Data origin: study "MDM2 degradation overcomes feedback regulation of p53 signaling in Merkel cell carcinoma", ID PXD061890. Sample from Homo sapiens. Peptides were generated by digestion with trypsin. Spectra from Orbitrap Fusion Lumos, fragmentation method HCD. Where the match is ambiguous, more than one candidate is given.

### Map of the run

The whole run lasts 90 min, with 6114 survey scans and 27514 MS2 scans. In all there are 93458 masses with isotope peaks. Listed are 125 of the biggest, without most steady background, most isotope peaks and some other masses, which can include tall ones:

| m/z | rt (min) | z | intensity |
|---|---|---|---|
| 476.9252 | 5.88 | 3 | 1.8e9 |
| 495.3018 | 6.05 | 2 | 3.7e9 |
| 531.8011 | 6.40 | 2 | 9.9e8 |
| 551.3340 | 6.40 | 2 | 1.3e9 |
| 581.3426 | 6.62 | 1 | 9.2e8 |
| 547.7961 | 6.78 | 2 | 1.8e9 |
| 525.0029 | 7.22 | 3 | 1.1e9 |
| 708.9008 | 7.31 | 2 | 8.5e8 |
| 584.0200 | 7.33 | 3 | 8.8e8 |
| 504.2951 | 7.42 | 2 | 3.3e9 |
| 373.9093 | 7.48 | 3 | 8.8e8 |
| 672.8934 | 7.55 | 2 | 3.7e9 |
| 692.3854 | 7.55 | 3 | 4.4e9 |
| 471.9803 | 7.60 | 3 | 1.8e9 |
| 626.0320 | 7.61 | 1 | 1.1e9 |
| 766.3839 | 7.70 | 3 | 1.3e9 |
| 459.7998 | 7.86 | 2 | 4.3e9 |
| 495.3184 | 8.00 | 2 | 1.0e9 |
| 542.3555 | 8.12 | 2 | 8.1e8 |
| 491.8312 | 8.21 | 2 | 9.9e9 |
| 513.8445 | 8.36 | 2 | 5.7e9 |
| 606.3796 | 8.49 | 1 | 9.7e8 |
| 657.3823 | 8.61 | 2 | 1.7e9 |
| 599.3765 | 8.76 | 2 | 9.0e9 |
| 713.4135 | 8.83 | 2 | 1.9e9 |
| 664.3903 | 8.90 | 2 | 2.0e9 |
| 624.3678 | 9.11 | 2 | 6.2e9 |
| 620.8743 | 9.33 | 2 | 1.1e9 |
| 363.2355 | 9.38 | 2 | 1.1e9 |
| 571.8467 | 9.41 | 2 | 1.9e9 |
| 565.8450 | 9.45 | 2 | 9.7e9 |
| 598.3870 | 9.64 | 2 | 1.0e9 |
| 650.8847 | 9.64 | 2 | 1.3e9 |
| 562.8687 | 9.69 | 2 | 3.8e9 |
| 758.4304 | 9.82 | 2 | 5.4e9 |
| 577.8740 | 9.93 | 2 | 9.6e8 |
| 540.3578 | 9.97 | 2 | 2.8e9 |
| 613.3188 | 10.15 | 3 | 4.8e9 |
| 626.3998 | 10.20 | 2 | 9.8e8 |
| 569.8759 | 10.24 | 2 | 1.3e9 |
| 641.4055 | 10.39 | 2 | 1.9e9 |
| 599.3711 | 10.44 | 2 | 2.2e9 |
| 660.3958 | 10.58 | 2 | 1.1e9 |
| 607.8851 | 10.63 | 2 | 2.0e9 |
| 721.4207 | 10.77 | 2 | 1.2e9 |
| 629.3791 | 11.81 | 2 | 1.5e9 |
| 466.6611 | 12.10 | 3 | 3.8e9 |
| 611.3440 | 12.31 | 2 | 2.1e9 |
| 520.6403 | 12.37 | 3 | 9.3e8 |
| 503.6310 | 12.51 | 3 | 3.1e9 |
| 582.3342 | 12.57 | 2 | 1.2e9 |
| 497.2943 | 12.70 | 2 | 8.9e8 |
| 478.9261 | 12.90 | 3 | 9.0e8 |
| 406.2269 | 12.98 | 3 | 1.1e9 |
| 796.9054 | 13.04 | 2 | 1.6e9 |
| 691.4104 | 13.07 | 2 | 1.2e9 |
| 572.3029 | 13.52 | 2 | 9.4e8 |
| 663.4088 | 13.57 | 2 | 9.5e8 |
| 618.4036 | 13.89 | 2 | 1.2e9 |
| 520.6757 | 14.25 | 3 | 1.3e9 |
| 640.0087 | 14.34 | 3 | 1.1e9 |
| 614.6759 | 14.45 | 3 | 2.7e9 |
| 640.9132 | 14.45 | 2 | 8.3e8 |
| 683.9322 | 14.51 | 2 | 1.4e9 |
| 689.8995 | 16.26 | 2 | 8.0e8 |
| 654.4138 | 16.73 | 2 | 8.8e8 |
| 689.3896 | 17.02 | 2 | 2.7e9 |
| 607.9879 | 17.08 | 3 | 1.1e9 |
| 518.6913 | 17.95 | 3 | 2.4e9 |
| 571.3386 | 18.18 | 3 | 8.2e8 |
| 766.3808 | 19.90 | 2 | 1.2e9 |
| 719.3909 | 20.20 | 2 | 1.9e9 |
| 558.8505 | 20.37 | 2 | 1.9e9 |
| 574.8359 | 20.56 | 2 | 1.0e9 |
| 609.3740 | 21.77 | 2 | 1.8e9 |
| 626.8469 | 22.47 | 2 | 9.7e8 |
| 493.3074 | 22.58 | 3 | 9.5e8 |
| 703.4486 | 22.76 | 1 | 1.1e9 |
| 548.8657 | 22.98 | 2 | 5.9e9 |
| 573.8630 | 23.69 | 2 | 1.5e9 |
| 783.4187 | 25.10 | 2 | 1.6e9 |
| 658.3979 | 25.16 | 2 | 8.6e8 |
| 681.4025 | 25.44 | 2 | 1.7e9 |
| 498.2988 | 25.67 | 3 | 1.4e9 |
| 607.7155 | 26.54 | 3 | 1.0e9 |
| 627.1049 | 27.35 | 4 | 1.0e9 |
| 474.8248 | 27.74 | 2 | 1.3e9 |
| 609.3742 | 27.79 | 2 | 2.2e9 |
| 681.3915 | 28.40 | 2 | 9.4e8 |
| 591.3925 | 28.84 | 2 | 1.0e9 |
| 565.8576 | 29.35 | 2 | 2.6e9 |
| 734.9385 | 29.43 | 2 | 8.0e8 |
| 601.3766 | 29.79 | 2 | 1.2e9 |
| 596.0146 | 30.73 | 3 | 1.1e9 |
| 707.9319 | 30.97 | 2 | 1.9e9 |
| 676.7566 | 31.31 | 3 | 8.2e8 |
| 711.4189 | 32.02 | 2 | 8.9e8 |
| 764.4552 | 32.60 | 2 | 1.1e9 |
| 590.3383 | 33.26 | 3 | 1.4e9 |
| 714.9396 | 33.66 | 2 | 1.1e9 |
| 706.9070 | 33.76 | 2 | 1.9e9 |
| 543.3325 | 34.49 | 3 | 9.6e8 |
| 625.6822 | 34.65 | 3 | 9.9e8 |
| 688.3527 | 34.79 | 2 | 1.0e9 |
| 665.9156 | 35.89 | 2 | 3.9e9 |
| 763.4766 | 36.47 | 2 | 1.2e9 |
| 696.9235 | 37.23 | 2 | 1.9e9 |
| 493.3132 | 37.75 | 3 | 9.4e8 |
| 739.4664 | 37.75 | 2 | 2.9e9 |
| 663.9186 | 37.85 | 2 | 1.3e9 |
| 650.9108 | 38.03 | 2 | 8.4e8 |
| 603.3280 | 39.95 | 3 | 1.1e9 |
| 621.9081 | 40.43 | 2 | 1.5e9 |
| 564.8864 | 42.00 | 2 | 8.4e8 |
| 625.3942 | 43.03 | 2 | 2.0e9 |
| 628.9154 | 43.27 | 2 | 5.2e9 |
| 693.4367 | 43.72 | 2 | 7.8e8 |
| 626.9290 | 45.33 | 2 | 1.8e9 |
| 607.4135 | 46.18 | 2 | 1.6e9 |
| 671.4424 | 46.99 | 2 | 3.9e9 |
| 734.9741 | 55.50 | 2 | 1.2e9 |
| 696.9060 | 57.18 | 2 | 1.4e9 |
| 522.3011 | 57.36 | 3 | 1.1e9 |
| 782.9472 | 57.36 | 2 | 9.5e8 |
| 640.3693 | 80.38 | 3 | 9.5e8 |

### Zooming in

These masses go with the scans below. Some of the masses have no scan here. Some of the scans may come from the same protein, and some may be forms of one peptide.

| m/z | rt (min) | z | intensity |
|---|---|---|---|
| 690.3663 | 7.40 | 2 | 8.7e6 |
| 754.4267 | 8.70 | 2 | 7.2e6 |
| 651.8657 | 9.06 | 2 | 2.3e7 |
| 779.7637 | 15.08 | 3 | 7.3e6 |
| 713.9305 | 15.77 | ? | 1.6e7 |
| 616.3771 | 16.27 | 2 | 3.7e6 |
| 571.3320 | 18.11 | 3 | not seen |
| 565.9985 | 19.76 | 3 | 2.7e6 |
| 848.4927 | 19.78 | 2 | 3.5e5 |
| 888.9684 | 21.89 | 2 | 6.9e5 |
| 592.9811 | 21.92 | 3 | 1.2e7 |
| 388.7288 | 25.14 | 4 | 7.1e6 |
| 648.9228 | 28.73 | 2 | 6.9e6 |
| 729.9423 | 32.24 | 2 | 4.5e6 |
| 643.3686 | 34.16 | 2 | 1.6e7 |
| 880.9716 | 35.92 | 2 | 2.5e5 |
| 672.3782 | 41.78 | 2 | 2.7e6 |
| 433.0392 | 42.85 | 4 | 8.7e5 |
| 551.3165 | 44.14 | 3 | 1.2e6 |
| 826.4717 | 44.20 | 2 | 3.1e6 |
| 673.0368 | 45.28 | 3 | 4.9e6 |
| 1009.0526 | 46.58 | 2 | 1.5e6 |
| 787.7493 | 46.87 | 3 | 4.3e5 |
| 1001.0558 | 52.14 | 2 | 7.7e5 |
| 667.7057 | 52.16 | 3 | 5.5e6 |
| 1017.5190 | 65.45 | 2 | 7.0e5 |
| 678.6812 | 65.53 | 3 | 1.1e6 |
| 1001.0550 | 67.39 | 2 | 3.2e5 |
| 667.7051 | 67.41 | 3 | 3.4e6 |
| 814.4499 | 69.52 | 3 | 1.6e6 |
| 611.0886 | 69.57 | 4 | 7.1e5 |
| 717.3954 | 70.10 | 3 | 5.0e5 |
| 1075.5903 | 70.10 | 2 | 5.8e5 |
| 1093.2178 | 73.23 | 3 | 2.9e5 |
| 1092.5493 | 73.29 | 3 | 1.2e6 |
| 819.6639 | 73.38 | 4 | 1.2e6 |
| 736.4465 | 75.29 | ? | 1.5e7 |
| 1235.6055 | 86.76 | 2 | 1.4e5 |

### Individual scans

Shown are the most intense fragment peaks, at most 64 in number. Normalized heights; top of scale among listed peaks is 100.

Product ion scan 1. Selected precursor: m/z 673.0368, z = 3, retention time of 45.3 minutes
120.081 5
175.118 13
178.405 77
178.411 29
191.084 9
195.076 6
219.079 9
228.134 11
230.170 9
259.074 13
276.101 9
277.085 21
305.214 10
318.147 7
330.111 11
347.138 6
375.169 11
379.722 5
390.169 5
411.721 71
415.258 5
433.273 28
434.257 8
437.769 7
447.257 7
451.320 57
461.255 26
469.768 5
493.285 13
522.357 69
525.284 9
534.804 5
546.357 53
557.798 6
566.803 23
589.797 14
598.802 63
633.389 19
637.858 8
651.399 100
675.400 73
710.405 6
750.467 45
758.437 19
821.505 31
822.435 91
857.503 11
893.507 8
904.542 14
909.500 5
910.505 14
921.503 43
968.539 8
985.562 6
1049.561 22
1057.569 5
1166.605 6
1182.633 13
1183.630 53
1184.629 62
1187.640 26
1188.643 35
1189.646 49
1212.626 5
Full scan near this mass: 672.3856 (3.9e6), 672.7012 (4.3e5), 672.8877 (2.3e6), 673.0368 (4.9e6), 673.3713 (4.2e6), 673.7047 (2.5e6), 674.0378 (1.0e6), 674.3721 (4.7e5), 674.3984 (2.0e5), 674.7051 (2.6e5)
Top hit: [TMTpro]-GALEM[Oxidation]VQM[Oxidation]AVEAK[TMTpro] (confidence 99%)
Fragment matches:
191.084 int. M[Oxidation]A-CO
219.079 int. M[Oxidation]A
228.134 int. VQ
259.074 int. EM[Oxidation]-H2O
276.101 int. QM[Oxidation]
277.085 int. EM[Oxidation]
305.214 tag ion
318.147 int. M[Oxidation]AV
347.138 int. QM[Oxidation]A
375.169 int. M[Oxidation]VQ
390.169 int. LEM[Oxidation]
415.258 b2-H2O
433.273 b2
451.320 y1
522.357 y2
546.357 b3
633.389 y3-H2O
651.399 y3
675.400 b4
750.467 y4
758.437 b5-CH4SO
821.505 y5
822.435 b5
857.503 b6-CH4SO
893.507 a6
904.542 y6-CH4SO
921.503 b6
968.539 y6
985.562 b7-CH4SO
1049.561 b7

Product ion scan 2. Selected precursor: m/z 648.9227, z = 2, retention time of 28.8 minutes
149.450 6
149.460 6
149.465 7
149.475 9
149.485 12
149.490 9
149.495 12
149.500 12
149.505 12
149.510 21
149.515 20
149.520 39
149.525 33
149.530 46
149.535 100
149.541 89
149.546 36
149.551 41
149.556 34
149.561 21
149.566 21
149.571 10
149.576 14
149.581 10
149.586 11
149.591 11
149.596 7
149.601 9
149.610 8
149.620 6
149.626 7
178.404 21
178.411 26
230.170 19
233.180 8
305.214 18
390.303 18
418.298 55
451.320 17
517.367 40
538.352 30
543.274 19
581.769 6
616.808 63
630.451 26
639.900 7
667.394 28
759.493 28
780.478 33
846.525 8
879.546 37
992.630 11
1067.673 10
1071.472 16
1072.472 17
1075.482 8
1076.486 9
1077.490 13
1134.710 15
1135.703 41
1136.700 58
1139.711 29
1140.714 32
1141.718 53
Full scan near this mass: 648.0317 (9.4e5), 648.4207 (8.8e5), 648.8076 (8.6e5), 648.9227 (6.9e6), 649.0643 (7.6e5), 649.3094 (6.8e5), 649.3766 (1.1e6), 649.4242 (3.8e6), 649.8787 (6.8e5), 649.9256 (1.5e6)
Top hit: [TMTpro]-LVLEIIHR (confidence 90%)
Fragment matches:
305.214 tag ion
390.303 a1
418.298 b1
517.367 b2
538.352 y4
630.451 b3
667.394 y5
759.493 b4
780.478 y6
879.546 y7

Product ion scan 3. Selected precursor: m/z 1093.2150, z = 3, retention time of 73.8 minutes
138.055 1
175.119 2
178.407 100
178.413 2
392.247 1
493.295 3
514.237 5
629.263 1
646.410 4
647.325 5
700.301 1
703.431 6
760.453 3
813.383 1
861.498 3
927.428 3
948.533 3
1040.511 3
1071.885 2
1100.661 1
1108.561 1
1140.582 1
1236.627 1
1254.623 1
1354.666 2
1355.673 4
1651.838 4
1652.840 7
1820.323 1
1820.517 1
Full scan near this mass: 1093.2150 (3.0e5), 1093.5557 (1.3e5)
Top hit: [TMTpro]-STPIGTSC[Carbamidomethyl]QGAM[Oxidation]LPSITNVINLADSHDR with an M+2 precursor (confidence 70%); [TMTpro]-STPIGTSC[Carbamidomethyl]QGAM[Oxidation]LPSITN[Deamidated]VINLADSHDR with an M+1 precursor (confidence 30%)
Fragment matches, assuming the first:
175.119 y1
392.247 b1
493.295 b2
514.237 y4
629.263 y5
700.301 y6
703.431 b4
760.453 b5
813.383 y7
861.498 b6
927.428 y8
948.533 b7
1040.511 y9
1108.561 b8
1236.627 b9
1354.666 y12
1355.673 y12 isotope
1651.838 y15
1652.840 y15 isotope

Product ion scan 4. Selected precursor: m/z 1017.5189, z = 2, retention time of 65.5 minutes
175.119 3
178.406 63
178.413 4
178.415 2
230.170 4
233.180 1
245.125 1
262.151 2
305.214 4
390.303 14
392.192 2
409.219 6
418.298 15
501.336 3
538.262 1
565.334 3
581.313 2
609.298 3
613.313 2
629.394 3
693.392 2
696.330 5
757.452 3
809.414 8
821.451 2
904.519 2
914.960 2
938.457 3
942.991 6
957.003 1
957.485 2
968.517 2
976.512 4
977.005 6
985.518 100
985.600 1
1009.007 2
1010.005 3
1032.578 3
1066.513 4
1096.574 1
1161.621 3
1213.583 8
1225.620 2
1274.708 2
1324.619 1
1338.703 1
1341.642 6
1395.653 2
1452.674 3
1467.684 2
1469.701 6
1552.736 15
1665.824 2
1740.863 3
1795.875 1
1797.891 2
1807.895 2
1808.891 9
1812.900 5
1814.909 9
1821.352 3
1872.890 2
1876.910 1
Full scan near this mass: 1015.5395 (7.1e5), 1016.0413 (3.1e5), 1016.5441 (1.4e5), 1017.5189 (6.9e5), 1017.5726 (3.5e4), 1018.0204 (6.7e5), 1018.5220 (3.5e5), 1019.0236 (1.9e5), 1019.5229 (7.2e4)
Top hit: [TMTpro]-IM[Oxidation]QQFQELSAEFSR (confidence 99%)
Fragment matches:
175.119 y1
245.125 y2-NH3
262.151 y2
305.214 tag ion
390.303 a1
392.192 y3-NH3
409.219 y3
418.298 b1
501.336 b2-CH4SO
538.262 y4
565.334 b2
609.298 y5
629.394 b3-CH4SO
693.392 b3
696.330 y6
757.452 b4-CH4SO
809.414 y7
821.451 b4
904.519 b5-CH4SO
938.457 y8
968.517 b5
985.518 prec-CH4SO 2+
1009.007 prec-NH3 2+
1032.578 b6-CH4SO
1066.513 y9
1096.574 b6
1161.621 b7-CH4SO
1213.583 y10
1225.620 b7
1274.708 b8-CH4SO
1324.619 y11-NH3
1338.703 b8
1341.642 y11
1452.674 y12-NH3
1469.701 y12
1552.736 y13-CH4SO

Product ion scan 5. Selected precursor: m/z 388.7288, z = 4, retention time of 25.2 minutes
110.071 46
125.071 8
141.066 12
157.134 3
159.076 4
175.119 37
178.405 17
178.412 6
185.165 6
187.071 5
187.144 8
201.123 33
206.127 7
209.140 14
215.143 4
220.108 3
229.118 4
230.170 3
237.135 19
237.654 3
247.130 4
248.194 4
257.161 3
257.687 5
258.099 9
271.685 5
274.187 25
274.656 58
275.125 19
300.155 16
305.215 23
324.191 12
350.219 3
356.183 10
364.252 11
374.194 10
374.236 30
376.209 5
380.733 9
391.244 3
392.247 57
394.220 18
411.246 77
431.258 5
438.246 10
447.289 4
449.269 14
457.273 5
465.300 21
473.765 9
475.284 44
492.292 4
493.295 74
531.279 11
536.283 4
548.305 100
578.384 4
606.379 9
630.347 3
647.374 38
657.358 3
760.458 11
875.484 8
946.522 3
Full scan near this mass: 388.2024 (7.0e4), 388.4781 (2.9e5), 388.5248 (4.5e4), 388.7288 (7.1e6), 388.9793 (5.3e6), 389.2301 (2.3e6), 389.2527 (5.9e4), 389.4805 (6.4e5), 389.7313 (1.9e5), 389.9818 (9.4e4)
Top hit: [TMTpro]-STLADLVHHVR (confidence 99%)
Fragment matches:
110.071 immonium H
159.076 int. AD-CO
175.119 y1
187.071 int. AD
201.123 int. DL-CO
206.127 y3 2+
209.140 int. VH-CO
229.118 int. DL
237.135 int. VH
247.130 int. HH-CO
257.161 y2-NH3
274.187 y2
274.656 y4 2+
275.125 int. HH
300.155 int. LAD
305.215 tag ion
324.191 y5 2+
350.219 int. LVH
364.252 a1
374.194 int. VHH
380.733 y6 2+
392.247 b1
394.220 y3-NH3
411.246 y3
438.246 y7 2+
465.300 a2
473.765 y8 2+
475.284 b2-H2O
493.295 b2
531.279 y4-NH3
548.305 y4
578.384 a3
606.379 b3
630.347 y5-NH3
647.374 y5
760.458 y6
875.484 y7
946.522 y8

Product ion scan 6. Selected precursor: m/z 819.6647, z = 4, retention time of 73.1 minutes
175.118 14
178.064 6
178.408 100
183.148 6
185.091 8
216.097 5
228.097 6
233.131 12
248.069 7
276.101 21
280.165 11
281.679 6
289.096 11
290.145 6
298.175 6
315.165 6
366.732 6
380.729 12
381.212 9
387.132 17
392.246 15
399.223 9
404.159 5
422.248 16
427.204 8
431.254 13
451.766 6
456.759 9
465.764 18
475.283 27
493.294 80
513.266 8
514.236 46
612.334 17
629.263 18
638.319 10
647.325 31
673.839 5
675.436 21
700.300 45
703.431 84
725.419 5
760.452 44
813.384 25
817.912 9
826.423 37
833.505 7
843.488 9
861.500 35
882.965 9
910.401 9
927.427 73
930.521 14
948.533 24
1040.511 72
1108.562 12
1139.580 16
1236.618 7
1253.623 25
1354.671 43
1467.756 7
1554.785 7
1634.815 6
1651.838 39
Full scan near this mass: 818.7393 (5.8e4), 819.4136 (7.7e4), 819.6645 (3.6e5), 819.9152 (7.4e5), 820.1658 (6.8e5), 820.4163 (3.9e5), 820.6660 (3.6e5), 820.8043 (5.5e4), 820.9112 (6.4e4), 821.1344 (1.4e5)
Top hit: [TMTpro]-STPIGTSC[Carbamidomethyl]QGAM[Oxidation]LPSITNVINLADSHDR (confidence 99%)
Fragment matches:
175.118 y1
185.091 int. PS
216.097 int. TN
248.069 int. SC[Carbamidomethyl]
276.101 int. GAM[Oxidation]
280.165 int. LPS-H2O
289.096 int. C[Carbamidomethyl]Q
290.145 y2
298.175 int. LPS
315.165 int. TNV
392.246 b1
399.223 int. PSIT
404.159 int. QGAM[Oxidation]
427.204 y3
475.283 b2-H2O
493.294 b2
513.266 int. PSITN
514.236 y4
612.334 int. PSITNV
629.263 y5
675.436 a4
700.300 y6
703.431 b4
760.452 b5
813.384 y7
817.912 y15-NH3 2+
826.423 y15 2+
833.505 a6
843.488 b6-H2O
861.500 b6
882.965 y16 2+
910.401 y8-NH3
927.427 y8
930.521 b7-H2O
948.533 b7
1040.511 y9
1108.562 b8
1139.580 y10
1236.618 b9
1253.623 y11
1354.671 y12
1467.756 y13
1554.785 y14
1634.815 y15-NH3
1651.838 y15

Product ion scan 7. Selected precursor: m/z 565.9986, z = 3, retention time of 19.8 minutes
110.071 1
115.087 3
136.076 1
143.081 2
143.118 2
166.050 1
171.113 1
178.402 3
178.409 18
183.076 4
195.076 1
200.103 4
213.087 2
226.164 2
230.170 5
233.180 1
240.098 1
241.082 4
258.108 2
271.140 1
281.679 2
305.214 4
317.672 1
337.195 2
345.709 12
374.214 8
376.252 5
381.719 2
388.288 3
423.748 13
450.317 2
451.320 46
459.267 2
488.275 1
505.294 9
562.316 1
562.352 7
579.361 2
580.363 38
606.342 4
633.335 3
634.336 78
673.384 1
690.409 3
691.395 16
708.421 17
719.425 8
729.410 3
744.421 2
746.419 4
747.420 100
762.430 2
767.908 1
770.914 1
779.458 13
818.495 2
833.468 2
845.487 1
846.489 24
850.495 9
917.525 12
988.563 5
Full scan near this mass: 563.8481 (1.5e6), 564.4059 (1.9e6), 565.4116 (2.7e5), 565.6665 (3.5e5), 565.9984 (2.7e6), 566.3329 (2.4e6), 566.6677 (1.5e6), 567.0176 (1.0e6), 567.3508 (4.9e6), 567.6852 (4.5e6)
Top hit: [TMTpro]-AEEIVAAQEK[TMTpro] (confidence 99%)
Fragment matches:
115.087 int. AA-CO
143.081 int. AA
143.118 int. VA-CO
171.113 int. VA
200.103 int. AQ
226.164 y1 2+
240.098 int. QE-H2O
258.108 int. QE
271.140 int. AAQ
281.679 y2-H2O 2+
305.214 tag ion
345.709 y3-H2O 2+
376.252 b1
381.719 y4-NH3 2+
451.320 y1
505.294 b2
562.352 y2-H2O
580.363 y2
606.342 a3
634.336 b3
690.409 y3-H2O
691.395 y3-NH3
708.421 y3
719.425 a4
729.410 b4-H2O
747.420 b4
762.430 y4-NH3
779.458 y4
818.495 a5
833.468 y5-NH3
846.489 b5
850.495 y5
917.525 b6
988.563 b7

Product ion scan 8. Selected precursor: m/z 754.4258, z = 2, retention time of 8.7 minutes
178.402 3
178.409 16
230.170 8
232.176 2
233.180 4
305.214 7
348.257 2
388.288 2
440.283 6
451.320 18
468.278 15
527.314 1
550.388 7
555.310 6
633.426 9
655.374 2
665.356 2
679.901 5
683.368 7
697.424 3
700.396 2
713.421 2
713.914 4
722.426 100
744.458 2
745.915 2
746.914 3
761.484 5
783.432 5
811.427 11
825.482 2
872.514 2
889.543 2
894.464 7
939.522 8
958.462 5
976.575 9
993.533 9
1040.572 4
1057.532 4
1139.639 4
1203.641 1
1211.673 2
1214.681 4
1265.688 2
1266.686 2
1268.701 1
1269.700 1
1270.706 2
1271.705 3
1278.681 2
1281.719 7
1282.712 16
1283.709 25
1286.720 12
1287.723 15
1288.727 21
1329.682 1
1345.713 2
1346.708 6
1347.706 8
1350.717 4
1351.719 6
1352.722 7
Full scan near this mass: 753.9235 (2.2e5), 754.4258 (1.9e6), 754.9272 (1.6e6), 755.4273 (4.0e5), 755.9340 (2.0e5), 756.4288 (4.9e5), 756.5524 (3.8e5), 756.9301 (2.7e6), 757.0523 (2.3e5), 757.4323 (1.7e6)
Top hit: [TMTpro]-YSQQM[Oxidation]VK[TMTpro] (confidence 99%)
Fragment matches:
305.214 tag ion
440.283 a1
451.320 y1
468.278 b1
527.314 a2
550.388 y2
555.310 b2
633.426 y3-CH4SO
655.374 a3
665.356 b3-H2O
683.368 b3
697.424 y3
722.426 prec-CH4SO 2+
745.915 prec-NH3 2+
761.484 y4-CH4SO
783.432 a4
811.427 b4
825.482 y4
889.543 y5-CH4SO
894.464 b5-CH4SO
958.462 b5
976.575 y6-CH4SO
993.533 b6-CH4SO
1040.572 y6
1057.532 b6

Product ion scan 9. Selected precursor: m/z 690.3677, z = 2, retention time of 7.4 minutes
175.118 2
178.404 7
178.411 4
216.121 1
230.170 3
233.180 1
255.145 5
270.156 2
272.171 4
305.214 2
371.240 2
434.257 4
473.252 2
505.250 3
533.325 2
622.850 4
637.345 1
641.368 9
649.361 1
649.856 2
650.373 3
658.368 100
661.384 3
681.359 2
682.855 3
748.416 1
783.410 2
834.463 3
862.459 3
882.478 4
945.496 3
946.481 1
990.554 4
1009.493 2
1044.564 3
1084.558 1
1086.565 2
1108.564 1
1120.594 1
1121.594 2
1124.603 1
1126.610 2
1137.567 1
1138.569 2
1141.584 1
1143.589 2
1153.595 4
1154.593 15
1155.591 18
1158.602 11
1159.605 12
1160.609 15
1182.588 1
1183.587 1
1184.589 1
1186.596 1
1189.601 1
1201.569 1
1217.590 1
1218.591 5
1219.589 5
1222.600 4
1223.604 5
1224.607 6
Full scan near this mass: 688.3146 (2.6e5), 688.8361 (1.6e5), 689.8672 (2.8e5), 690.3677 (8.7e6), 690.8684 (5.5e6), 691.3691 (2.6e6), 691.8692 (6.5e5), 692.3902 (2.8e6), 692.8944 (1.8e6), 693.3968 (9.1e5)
Top hit: [TMTpro]-EVQSNM[Oxidation]VPR (confidence 90%)
Fragment matches:
175.118 y1
255.145 y2-NH3
272.171 y2
305.214 tag ion
371.240 y3
434.257 b1
533.325 b2
658.368 prec-CH4SO 2+
661.384 b3
681.359 prec-H2O 2+
748.416 b4
783.410 y7-CH4SO
834.463 a5
862.459 b5
882.478 y8-CH4SO
945.496 b6-CH4SO
946.481 y8
1009.493 b6
1044.564 b7-CH4SO
1108.564 b7

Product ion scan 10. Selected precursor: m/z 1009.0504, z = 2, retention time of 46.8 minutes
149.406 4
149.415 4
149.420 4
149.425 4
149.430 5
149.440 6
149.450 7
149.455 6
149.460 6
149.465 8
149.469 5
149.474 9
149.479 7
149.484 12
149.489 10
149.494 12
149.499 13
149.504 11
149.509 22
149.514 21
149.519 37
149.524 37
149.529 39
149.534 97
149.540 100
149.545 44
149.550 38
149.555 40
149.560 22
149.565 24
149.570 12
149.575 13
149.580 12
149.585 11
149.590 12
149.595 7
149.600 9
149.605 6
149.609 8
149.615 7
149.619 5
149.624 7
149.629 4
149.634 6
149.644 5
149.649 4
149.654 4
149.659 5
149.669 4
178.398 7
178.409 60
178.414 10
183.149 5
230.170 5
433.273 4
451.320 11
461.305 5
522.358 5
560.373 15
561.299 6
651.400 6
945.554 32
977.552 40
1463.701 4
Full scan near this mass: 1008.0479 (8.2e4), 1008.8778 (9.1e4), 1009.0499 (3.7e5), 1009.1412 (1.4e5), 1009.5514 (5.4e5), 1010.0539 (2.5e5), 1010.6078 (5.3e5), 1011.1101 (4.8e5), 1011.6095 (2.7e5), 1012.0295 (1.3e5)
Same neutral mass as scan 1, in a different charge state, but 2 min later. Shared peaks include scan 1's b2, y1, y2 and y3.
Top hit: [TMTpro]-GALEM[Oxidation]VQM[Oxidation]AVEAK[TMTpro] (confidence 90%)
Fragment matches:
433.273 b2
451.320 y1
522.358 y2
651.400 y3

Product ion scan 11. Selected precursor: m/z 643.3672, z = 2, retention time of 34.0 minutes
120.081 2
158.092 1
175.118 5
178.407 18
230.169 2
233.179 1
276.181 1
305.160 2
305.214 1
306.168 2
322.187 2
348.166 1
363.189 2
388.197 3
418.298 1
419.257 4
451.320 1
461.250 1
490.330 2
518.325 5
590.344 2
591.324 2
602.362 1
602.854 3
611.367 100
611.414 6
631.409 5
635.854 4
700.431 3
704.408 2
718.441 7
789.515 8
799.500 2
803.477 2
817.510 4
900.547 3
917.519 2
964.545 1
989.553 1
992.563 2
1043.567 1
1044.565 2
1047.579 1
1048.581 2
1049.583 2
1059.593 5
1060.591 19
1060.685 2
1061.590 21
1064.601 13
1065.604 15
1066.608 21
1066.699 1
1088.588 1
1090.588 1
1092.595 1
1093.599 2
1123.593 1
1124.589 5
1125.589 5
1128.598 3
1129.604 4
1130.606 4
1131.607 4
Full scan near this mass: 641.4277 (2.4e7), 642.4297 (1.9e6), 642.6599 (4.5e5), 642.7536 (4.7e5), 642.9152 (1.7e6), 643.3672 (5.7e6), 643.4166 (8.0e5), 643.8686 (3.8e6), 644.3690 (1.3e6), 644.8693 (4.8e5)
Top hit: [TMTpro]-NVLSVM[Oxidation]FR (confidence 90%)
Fragment matches:
120.081 immonium F
158.092 y1-NH3
175.118 y1
305.160 y2-NH3
305.214 tag ion
322.187 y2
419.257 b1
490.330 a2
518.325 b2
591.324 y5-CH4SO
611.367 prec-CH4SO 2+
631.409 b3
700.431 b4-H2O
704.408 y6-CH4SO
718.441 b4
789.515 a5
799.500 b5-H2O
803.477 y7-CH4SO
817.510 b5
900.547 b6-CH4SO
964.545 b6
1093.599 b7-H2O

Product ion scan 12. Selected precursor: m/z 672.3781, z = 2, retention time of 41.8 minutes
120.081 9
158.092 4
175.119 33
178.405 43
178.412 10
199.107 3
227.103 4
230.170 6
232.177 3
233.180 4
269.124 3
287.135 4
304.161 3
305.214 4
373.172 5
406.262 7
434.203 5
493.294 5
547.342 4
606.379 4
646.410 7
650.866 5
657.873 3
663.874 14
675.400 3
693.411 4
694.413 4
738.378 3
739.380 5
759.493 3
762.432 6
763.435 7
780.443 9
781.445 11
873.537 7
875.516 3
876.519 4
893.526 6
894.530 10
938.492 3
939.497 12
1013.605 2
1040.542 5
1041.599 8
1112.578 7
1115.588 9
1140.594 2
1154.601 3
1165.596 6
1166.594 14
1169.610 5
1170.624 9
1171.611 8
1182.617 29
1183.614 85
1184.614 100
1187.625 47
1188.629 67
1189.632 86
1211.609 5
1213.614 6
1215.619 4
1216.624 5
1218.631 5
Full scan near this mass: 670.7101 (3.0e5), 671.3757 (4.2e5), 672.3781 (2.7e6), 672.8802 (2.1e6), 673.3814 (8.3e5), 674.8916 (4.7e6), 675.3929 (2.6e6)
Top hit: [TMTpro]-TSISSLFER (confidence 99%)
Fragment matches:
120.081 immonium F
158.092 y1-NH3
175.119 y1
287.135 y2-NH3
304.161 y2
305.214 tag ion
406.262 b1
434.203 y3-NH3
493.294 b2
606.379 b3
675.400 b4-H2O
693.411 b4
738.378 y6
762.432 b5-H2O
780.443 b5
875.516 b6-H2O
893.526 b6
938.492 y8

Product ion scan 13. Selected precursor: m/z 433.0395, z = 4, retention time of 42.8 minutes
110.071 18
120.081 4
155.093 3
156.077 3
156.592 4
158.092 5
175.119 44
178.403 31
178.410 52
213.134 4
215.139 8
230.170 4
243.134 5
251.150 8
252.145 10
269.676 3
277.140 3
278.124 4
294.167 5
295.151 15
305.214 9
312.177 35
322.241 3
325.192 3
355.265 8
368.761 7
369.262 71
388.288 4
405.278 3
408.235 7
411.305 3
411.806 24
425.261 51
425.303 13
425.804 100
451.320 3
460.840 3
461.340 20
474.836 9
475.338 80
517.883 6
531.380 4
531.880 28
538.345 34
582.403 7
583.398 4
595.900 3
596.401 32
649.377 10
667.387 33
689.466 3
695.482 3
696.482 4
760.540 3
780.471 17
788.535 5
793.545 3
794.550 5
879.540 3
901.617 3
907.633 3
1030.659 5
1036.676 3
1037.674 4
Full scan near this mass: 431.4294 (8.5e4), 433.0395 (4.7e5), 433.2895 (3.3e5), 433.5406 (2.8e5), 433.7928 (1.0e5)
Compared with scan 2, the neutral mass is about 432.30 Da heavier. Recurring here: scan 2's y4, y5, y6 and y7.
Top hit: [TMTpro]-K[TMTpro]LVLEIIHR (confidence 99%)
Fragment matches:
110.071 immonium H
156.592 y2 2+
158.092 y1-NH3
175.119 y1
213.134 y3 2+
215.139 int. LE-CO
243.134 int. LE
251.150 int. IH
269.676 y4 2+
294.167 y2-H2O
295.151 y2-NH3
305.214 tag ion
312.177 y2
325.192 y5-H2O 2+
369.262 b1 2+
408.235 y3-NH3
425.261 y3
425.804 b2 2+
475.338 b3 2+
531.880 b4 2+
538.345 y4
596.401 b5 2+
649.377 y5-H2O
667.387 y5
780.471 y6
879.540 y7

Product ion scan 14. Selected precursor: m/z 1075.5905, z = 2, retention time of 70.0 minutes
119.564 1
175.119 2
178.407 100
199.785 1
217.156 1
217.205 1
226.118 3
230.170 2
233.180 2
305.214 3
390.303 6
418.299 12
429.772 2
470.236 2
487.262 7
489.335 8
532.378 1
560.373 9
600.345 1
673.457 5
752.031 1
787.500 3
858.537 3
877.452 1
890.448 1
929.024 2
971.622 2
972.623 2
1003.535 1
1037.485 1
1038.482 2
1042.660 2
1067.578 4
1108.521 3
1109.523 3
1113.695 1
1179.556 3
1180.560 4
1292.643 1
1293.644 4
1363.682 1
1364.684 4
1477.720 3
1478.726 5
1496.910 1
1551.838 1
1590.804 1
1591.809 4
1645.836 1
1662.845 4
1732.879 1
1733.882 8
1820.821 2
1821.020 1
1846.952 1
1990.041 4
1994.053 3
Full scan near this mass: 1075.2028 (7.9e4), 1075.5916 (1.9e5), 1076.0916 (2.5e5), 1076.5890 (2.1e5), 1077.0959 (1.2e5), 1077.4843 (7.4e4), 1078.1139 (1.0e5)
Top hit: [TMTpro]-IAALNALAAC[Carbamidomethyl]NYLPQSR (confidence 99%)
Fragment matches:
175.119 y1
305.214 tag ion
390.303 a1
418.299 b1
470.236 y4-NH3
487.262 y4
489.335 b2
532.378 a3
560.373 b3
600.345 y5
673.457 b4
787.500 b5
858.537 b6
877.452 y7
971.622 b7
972.623 b7 isotope
1037.485 y8
1038.482 y8 isotope
1042.660 b8
1108.521 y9
1109.523 y9 isotope
1113.695 b9
1179.556 y10
1180.560 y10 isotope
1292.643 y11
1363.682 y12
1477.720 y13
1590.804 y14
1732.879 y16

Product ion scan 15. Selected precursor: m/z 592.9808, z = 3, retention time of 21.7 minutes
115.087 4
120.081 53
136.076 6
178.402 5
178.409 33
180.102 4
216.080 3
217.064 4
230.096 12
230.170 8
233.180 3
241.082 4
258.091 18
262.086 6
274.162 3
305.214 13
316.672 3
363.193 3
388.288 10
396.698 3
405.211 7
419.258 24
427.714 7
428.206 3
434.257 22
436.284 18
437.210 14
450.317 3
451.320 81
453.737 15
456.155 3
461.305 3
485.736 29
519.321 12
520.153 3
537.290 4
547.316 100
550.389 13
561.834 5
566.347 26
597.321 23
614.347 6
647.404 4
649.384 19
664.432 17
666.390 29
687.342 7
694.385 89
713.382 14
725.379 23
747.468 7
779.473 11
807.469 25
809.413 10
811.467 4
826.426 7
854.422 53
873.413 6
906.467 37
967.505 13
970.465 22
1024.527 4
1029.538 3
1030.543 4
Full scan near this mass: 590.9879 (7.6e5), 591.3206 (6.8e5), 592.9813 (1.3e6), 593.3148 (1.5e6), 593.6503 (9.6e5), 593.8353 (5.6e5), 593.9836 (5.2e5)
Top hit: [TMTpro]-NQFIPC[Carbamidomethyl]M[Oxidation]DK[TMTpro] (confidence 99%)
Fragment matches:
120.081 immonium F
230.096 int. PC[Carbamidomethyl]-CO
258.091 int. PC[Carbamidomethyl]
305.214 tag ion
405.211 y4-CH4SO 2+
419.258 b1
428.206 y4-H2O 2+
437.210 y4 2+
451.320 y1
453.737 y5-CH4SO 2+
485.736 y5 2+
519.321 a2
520.153 int. PC[Carbamidomethyl]M[Oxidation]D
547.316 b2
566.347 y2
649.384 y3-CH4SO
666.390 a3
694.385 b3
713.382 y3
779.473 a4
807.469 b4
809.413 y4-CH4SO
873.413 y4
906.467 y5-CH4SO
970.465 y5

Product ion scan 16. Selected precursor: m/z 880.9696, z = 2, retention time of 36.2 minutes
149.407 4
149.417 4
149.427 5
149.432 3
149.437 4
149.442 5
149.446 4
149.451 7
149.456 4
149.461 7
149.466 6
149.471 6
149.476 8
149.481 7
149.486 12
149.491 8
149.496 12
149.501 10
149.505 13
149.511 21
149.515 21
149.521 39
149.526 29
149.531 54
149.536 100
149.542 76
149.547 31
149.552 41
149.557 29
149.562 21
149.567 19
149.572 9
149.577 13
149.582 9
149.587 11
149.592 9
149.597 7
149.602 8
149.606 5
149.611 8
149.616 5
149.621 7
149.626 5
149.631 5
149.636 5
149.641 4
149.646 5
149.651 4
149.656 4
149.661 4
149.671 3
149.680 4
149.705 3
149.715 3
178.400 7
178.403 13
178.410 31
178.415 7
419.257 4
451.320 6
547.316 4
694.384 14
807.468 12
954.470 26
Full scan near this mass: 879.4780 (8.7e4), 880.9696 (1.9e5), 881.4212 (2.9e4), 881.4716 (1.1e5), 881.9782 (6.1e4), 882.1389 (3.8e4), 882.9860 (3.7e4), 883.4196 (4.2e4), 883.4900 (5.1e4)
Compared with scan 15, the neutral mass is about 16.00 Da lighter. Shared peaks include that scan's b1, b2, b3, b4 and y1. Shifted by that mass: that scan's y5 to 954.470.
Top hit: [TMTpro]-NQFIPC[Carbamidomethyl]MDK[TMTpro] (confidence 90%)
Fragment matches:
419.257 b1
451.320 y1
547.316 b2
694.384 b3
807.468 b4
954.470 y5

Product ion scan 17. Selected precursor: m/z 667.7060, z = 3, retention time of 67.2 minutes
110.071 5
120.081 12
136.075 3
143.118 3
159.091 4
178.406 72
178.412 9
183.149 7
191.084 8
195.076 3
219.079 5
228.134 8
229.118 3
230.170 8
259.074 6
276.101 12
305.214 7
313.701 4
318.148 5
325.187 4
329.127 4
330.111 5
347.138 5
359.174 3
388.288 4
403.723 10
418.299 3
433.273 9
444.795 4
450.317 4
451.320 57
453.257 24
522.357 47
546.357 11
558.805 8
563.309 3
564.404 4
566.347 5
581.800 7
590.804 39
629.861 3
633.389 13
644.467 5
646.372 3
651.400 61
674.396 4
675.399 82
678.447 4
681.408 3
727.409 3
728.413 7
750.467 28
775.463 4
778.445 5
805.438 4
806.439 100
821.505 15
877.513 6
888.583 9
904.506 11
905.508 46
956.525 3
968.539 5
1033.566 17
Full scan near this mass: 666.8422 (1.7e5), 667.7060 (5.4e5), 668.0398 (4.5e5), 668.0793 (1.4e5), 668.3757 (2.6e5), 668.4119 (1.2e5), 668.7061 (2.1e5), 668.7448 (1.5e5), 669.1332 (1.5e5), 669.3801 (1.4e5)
Compared with scan 10, the neutral mass is about 15.99 Da lighter. The peaks in common include that scan's b2, y1, y2 and y3.
Top hit: [TMTpro]-GALEMVQM[Oxidation]AVEAK[TMTpro] (confidence 99%)
Fragment matches:
191.084 int. M[Oxidation]A-CO
219.079 int. M[Oxidation]A
228.134 int. VQ
229.118 int. VE
276.101 int. QM[Oxidation]
305.214 tag ion
318.148 int. M[Oxidation]AV
347.138 int. QM[Oxidation]A
359.174 int. MVQ
433.273 b2
451.320 y1
522.357 y2
546.357 b3
633.389 y3-H2O
646.372 prec-CH4SO 3+
651.400 y3
675.399 b4
750.467 y4
778.445 a5
806.439 b5
821.505 y5
877.513 a6
905.508 b6
968.539 y6
1033.566 b7

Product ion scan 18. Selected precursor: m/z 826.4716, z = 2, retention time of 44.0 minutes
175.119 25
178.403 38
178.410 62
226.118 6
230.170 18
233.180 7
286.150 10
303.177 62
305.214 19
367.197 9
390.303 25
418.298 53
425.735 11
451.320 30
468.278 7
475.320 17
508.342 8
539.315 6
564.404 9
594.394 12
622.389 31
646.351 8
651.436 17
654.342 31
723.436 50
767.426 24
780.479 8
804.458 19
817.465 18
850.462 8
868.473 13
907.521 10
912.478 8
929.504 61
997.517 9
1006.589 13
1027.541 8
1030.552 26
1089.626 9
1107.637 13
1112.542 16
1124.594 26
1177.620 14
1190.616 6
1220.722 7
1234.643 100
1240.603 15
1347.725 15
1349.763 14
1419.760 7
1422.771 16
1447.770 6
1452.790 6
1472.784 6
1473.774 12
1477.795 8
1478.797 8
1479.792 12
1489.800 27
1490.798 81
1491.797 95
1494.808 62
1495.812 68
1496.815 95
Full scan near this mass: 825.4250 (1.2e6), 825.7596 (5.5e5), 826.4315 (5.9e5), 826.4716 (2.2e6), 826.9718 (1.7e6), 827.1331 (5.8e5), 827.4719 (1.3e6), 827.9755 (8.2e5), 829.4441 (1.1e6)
Top hit: [TMTpro]-LGFTPSVTIEQR (confidence 99%)
Fragment matches:
175.119 y1
286.150 y2-NH3
303.177 y2
305.214 tag ion
390.303 a1
418.298 b1
475.320 b2
594.394 a3
622.389 b3
646.351 y5
723.436 b4
817.465 prec-H2O 2+
907.521 b6
912.478 y8-NH3
929.504 y8
1006.589 b7
1030.552 y9
1089.626 b8-H2O
1107.637 b8
1177.620 y10
1220.722 b9
1234.643 y11
1349.763 b10

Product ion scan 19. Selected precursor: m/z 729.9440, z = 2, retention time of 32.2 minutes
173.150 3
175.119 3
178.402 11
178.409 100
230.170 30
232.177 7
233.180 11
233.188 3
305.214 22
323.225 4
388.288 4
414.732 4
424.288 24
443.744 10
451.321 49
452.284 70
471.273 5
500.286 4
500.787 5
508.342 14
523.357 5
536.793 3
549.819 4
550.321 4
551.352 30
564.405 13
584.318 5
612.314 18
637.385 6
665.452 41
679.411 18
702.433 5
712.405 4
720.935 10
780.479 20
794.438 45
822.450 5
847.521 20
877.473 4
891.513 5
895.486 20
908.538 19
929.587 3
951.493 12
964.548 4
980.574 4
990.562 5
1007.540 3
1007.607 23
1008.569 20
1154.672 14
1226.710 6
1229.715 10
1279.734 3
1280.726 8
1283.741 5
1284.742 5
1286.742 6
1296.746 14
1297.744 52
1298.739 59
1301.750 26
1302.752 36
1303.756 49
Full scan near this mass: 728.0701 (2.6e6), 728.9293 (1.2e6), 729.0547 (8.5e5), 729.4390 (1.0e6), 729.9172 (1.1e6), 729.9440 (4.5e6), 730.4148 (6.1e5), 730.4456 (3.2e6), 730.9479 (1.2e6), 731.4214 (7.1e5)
Top hit: [TMTpro]-FVQDTLK[TMTpro] (confidence 99%)
Fragment matches:
305.214 tag ion
424.288 a1
451.321 y1
452.284 b1
523.357 a2
551.352 b2
564.405 y2
665.452 y3
679.411 b3
720.935 prec-H2O 2+
780.479 y4
794.438 b4
877.473 b5-H2O
891.513 y5-NH3
895.486 b5
908.538 y5
980.574 a6
990.562 b6-H2O
1007.607 y6
1008.569 b6

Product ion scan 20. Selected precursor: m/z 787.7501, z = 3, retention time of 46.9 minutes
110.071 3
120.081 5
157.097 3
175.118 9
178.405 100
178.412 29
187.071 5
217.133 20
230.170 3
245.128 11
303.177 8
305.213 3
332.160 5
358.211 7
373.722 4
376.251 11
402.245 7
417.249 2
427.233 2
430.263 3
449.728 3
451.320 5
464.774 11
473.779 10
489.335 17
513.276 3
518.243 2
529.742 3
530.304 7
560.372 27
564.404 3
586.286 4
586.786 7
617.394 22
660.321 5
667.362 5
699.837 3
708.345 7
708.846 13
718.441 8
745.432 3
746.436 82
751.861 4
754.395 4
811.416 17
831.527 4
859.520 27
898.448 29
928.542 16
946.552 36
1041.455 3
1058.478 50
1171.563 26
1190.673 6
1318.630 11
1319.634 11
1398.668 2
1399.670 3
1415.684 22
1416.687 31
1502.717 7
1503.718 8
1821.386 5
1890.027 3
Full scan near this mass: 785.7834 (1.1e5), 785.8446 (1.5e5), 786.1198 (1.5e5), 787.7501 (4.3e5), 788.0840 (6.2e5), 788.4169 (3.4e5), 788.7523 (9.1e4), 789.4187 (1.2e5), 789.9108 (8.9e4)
Top hit: [TMTpro]-ALAGEISPFLC[Carbamidomethyl]SGSHQVQR (confidence 99%)
Fragment matches:
110.071 immonium H
120.081 immonium F
175.118 y1
187.071 int. GE
217.133 int. PF-CO
245.128 int. PF
303.177 y2
305.213 tag ion
332.160 int. SPF
358.211 int. PFL
376.251 b1
402.245 y3
449.728 y8 2+
489.335 b2
513.276 y4-NH3
518.243 int. PFLC[Carbamidomethyl]
529.742 y9 2+
530.304 y4
560.372 b3
586.286 y10 2+
617.394 b4
667.362 y5
699.837 y12-NH3 2+
708.345 y12 2+
718.441 a5
746.436 b5
751.861 y13 2+
754.395 y6
811.416 y7
831.527 a6
859.520 b6
898.448 y8
928.542 b7-H2O
946.552 b7
1041.455 y9-NH3
1058.478 y9
1171.563 y10
1190.673 b9
1318.630 y11
1319.634 y11 isotope
1398.668 y12-NH3
1399.670 y12-NH3 isotope
1415.684 y12
1416.687 y12 isotope
1502.717 y13
1503.718 y13 isotope

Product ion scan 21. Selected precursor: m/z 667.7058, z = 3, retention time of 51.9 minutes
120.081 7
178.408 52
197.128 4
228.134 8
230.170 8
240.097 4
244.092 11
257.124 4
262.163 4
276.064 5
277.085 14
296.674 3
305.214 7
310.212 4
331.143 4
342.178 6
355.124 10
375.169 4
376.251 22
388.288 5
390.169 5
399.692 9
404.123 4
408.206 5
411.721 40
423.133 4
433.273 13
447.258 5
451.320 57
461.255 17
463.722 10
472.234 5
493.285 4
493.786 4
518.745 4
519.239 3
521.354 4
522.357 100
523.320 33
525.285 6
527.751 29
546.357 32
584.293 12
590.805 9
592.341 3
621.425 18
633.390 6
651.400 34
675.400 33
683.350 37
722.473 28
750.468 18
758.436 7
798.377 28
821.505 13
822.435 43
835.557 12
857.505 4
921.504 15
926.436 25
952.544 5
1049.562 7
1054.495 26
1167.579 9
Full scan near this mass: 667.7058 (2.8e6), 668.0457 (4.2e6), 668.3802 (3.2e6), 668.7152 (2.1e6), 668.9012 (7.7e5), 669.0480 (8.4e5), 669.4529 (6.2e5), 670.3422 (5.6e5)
Same precursor as scan 17, but 15 min earlier. A modification may sit on another residue here, which would move the fragments between the two sites. The peaks in common include that scan's b2, b3, b4, y1, y2, y3, y4 and y5.
Top hit: [TMTpro]-GALEM[Oxidation]VQMAVEAK[TMTpro] (confidence 98%)
Fragment matches:
305.214 tag ion
331.143 int. QMA
375.169 int. M[Oxidation]VQ
390.169 int. LEM[Oxidation]
433.273 b2
451.320 y1
522.357 y2
546.357 b3
633.390 y3-H2O
651.400 y3
675.400 b4
750.468 y4
758.436 b5-CH4SO
821.505 y5
822.435 b5
857.505 b6-CH4SO
921.504 b6
952.544 y6
1049.562 b7

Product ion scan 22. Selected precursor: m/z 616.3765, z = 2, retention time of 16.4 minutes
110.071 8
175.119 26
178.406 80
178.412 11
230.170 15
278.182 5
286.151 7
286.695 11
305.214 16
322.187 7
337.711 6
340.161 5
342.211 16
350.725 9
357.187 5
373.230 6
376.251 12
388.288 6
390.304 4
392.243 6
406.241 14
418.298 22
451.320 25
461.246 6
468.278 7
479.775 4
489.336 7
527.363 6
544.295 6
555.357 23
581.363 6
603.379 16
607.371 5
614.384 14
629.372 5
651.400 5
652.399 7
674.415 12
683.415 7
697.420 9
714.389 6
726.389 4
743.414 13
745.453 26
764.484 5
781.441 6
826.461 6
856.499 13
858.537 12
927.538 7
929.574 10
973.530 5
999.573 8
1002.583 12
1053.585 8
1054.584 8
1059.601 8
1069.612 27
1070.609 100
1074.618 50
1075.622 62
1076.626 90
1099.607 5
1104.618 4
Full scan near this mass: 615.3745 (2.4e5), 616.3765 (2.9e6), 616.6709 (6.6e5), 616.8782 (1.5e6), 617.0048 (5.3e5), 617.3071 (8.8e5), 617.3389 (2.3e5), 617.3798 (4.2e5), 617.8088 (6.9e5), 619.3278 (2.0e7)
Top hit: [TMTpro]-AINAALAQR (confidence 99%)
Fragment matches:
175.119 y1
286.151 y2-NH3
305.214 tag ion
357.187 y3-NH3
376.251 b1
489.336 b2
603.379 b3
607.371 prec-H2O 2+
629.372 y6
674.415 b4
726.389 y7-NH3
743.414 y7
745.453 b5
856.499 y8
858.537 b6
929.574 b7

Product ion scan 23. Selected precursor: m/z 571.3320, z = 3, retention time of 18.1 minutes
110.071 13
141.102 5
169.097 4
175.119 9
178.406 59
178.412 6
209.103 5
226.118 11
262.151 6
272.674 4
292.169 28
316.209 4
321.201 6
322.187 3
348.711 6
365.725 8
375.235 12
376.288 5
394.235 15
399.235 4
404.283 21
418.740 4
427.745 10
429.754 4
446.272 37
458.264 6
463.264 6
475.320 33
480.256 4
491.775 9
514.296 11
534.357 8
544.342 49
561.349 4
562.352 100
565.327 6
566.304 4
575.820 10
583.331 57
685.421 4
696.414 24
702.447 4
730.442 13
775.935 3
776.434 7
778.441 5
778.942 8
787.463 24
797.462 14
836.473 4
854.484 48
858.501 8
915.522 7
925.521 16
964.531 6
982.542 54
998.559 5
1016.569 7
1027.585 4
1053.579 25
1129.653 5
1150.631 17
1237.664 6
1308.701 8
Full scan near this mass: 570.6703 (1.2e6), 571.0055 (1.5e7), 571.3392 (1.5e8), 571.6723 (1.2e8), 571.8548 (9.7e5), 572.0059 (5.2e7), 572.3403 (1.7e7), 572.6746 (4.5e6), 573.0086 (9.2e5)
Top hit: [TMTpro]-VASPAGAGTLHALSR (confidence 99%)
Fragment matches:
110.071 immonium H
141.102 int. PA-CO
169.097 int. PA
175.119 y1
209.103 int. HA
226.118 int. PAG
262.151 y2
292.169 y5 2+
322.187 int. LHA
348.711 y6 2+
375.235 y3
376.288 a1
399.235 y7 2+
404.283 b1
418.740 y8-H2O 2+
427.745 y8 2+
446.272 y4
463.264 y9 2+
475.320 b2
491.775 y10 2+
534.357 a3
544.342 b3-H2O
562.352 b3
565.327 prec-H2O 3+
566.304 y5-NH3
575.820 y12 2+
583.331 y5
696.414 y6
702.447 a5
730.442 b5
787.463 b6
797.462 y7
836.473 y8-H2O
854.484 y8
858.501 b7
915.522 b8
925.521 y9
964.531 y10-H2O
982.542 y10
998.559 b9-H2O
1016.569 b9
1053.579 y11
1129.653 b10
1150.631 y12
1237.664 y13
1308.701 y14

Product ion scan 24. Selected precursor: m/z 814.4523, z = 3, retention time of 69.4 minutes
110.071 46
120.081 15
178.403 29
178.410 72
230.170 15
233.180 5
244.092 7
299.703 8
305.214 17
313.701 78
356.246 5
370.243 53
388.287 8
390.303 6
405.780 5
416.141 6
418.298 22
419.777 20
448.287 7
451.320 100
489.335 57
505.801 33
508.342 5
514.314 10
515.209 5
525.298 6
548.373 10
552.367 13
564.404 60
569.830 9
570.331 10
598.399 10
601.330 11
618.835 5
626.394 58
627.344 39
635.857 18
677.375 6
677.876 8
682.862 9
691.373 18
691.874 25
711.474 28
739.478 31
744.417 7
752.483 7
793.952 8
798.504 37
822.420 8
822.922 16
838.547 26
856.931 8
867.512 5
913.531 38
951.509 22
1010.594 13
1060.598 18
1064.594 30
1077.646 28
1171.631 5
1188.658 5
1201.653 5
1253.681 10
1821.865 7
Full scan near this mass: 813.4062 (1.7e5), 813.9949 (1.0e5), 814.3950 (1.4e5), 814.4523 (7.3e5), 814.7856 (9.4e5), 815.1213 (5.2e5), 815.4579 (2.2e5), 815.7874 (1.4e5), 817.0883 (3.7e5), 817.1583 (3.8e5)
Top hit: [TMTpro]-LAHLVGDQDQFDSFLK[TMTpro] (confidence 99%)
Fragment matches:
110.071 immonium H
120.081 immonium F
244.092 int. DQ
305.214 tag ion
313.701 b3 2+
370.243 b4 2+
390.303 a1
416.141 int. GDQD
418.298 b1
419.777 b5 2+
448.287 b6 2+
451.320 y1
489.335 b2
505.801 b7 2+
564.404 y2
569.830 b8 2+
570.331 b8 2+ isotope
598.399 a3
618.835 b9-NH3 2+
626.394 b3
627.344 b9 2+
682.862 b10-NH3 2+
691.373 b10 2+
691.874 b10 2+ isotope
711.474 y3
739.478 b4
798.504 y4
822.420 b12 2+
822.922 b12 2+ isotope
838.547 b5
856.931 b13-H2O 2+
913.531 y5
1010.594 b7
1060.598 y6
1171.631 y7-NH3
1188.658 y7
1253.681 b9

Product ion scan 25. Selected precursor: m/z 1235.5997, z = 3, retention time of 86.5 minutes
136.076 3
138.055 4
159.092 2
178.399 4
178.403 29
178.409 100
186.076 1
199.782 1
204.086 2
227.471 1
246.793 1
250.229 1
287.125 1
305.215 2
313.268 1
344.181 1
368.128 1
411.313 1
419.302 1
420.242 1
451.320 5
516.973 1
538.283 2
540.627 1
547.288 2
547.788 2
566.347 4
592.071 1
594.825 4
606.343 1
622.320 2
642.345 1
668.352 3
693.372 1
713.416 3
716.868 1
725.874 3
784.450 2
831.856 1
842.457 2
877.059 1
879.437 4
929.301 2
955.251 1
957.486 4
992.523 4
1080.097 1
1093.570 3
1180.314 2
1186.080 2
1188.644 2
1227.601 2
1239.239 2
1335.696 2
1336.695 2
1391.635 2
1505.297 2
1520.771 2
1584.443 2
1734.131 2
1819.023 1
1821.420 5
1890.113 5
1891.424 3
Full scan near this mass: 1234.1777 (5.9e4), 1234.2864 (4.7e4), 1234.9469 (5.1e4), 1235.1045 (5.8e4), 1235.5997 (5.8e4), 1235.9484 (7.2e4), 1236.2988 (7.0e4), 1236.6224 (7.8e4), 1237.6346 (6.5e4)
Top hit: no peptide assigned

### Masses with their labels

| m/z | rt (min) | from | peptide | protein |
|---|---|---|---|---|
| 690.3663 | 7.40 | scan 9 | [TMTpro]-EVQSNM[Oxidation]VPR | TRRAP |
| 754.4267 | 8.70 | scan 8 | [TMTpro]-YSQQM[Oxidation]VK[TMTpro] | TRRAP |
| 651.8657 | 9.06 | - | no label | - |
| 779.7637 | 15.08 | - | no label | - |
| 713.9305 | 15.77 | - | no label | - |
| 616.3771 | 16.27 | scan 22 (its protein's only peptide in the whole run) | [TMTpro]-AINAALAQR | GTF2A2 (rests on one peptide) |
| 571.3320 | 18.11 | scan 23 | [TMTpro]-VASPAGAGTLHALSR | SMCR8 |
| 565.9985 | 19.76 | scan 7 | [TMTpro]-AEEIVAAQEK[TMTpro] | TRRAP |
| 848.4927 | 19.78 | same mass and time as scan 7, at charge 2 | [TMTpro]-AEEIVAAQEK[TMTpro] | TRRAP |
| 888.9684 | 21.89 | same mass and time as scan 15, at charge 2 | [TMTpro]-NQFIPC[Carbamidomethyl]M[Oxidation]DK[TMTpro] | TRRAP |
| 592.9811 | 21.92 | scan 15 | [TMTpro]-NQFIPC[Carbamidomethyl]M[Oxidation]DK[TMTpro] | TRRAP |
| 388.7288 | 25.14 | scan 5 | [TMTpro]-STLADLVHHVR | TRRAP |
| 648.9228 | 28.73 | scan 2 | [TMTpro]-LVLEIIHR | TRRAP |
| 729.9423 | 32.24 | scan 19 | [TMTpro]-FVQDTLK[TMTpro] | TRAPPC3 |
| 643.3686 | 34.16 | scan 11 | [TMTpro]-NVLSVM[Oxidation]FR | TRRAP |
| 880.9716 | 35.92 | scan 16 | [TMTpro]-NQFIPC[Carbamidomethyl]MDK[TMTpro] | TRRAP |
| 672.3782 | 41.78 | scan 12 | [TMTpro]-TSISSLFER | TUBG1 |
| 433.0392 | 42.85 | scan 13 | [TMTpro]-K[TMTpro]LVLEIIHR | TRRAP |
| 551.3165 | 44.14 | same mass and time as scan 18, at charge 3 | [TMTpro]-LGFTPSVTIEQR | TRRAP |
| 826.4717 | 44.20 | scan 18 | [TMTpro]-LGFTPSVTIEQR | TRRAP |
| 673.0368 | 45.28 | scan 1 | [TMTpro]-GALEM[Oxidation]VQM[Oxidation]AVEAK[TMTpro] | TRAPPC3 |
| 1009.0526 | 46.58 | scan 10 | [TMTpro]-GALEM[Oxidation]VQM[Oxidation]AVEAK[TMTpro] | TRAPPC3 |
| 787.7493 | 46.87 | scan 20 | [TMTpro]-ALAGEISPFLC[Carbamidomethyl]SGSHQVQR | TRRAP |
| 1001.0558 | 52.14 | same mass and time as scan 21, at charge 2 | [TMTpro]-GALEM[Oxidation]VQMAVEAK[TMTpro] | TRAPPC3 |
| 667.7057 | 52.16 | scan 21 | [TMTpro]-GALEM[Oxidation]VQMAVEAK[TMTpro] | TRAPPC3 |
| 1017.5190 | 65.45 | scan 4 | [TMTpro]-IM[Oxidation]QQFQELSAEFSR | SMCR8 |
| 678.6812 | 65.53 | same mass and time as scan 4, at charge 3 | [TMTpro]-IM[Oxidation]QQFQELSAEFSR | SMCR8 |
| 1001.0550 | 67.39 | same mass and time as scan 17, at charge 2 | [TMTpro]-GALEMVQM[Oxidation]AVEAK[TMTpro] | TRAPPC3 |
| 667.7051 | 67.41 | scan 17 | [TMTpro]-GALEMVQM[Oxidation]AVEAK[TMTpro] | TRAPPC3 |
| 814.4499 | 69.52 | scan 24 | [TMTpro]-LAHLVGDQDQFDSFLK[TMTpro] | RNPEP |
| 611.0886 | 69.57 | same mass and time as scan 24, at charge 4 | [TMTpro]-LAHLVGDQDQFDSFLK[TMTpro] | RNPEP |
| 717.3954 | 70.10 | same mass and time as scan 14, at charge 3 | [TMTpro]-IAALNALAAC[Carbamidomethyl]NYLPQSR | TRRAP |
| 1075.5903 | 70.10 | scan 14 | [TMTpro]-IAALNALAAC[Carbamidomethyl]NYLPQSR | TRRAP |
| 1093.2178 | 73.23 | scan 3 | [TMTpro]-STPIGTSC[Carbamidomethyl]QGAM[Oxidation]LPSITNVINLADSHDR with an M+2 precursor (uncertain) | TRRAP |
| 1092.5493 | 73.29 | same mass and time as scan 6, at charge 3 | [TMTpro]-STPIGTSC[Carbamidomethyl]QGAM[Oxidation]LPSITNVINLADSHDR | TRRAP |
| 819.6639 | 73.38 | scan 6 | [TMTpro]-STPIGTSC[Carbamidomethyl]QGAM[Oxidation]LPSITNVINLADSHDR | TRRAP |
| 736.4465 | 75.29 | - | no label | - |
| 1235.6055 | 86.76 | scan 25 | no label | - |

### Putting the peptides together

- Scans 1, 10, 17, 19 and 21: 2 peptides of Trafficking protein particle complex subunit 3 (TRAPPC3, O43617). These scans cover residues 137-156 of its 180 residues.
- Scans 2, 3, 5, 6, 7, 8, 9, 11, 13, 14, 15, 16, 18 and 20: 12 peptides of Transformation/transcription domain-associated protein (TRRAP, Q9Y4A5). These scans cover residues 91-99, 112-119, 305-311, 345-353, 377-387, 1227-1236, 1367-1383, 1992-2003, 2506-2533, 2647-2665 and 3640-3648 of its 3859 residues.
- Scans 4 and 23: 2 peptides of Guanine nucleotide exchange protein SMCR8 (SMCR8, Q8TEV9). These scans cover residues 165-178 and 788-802 of its 937 residues.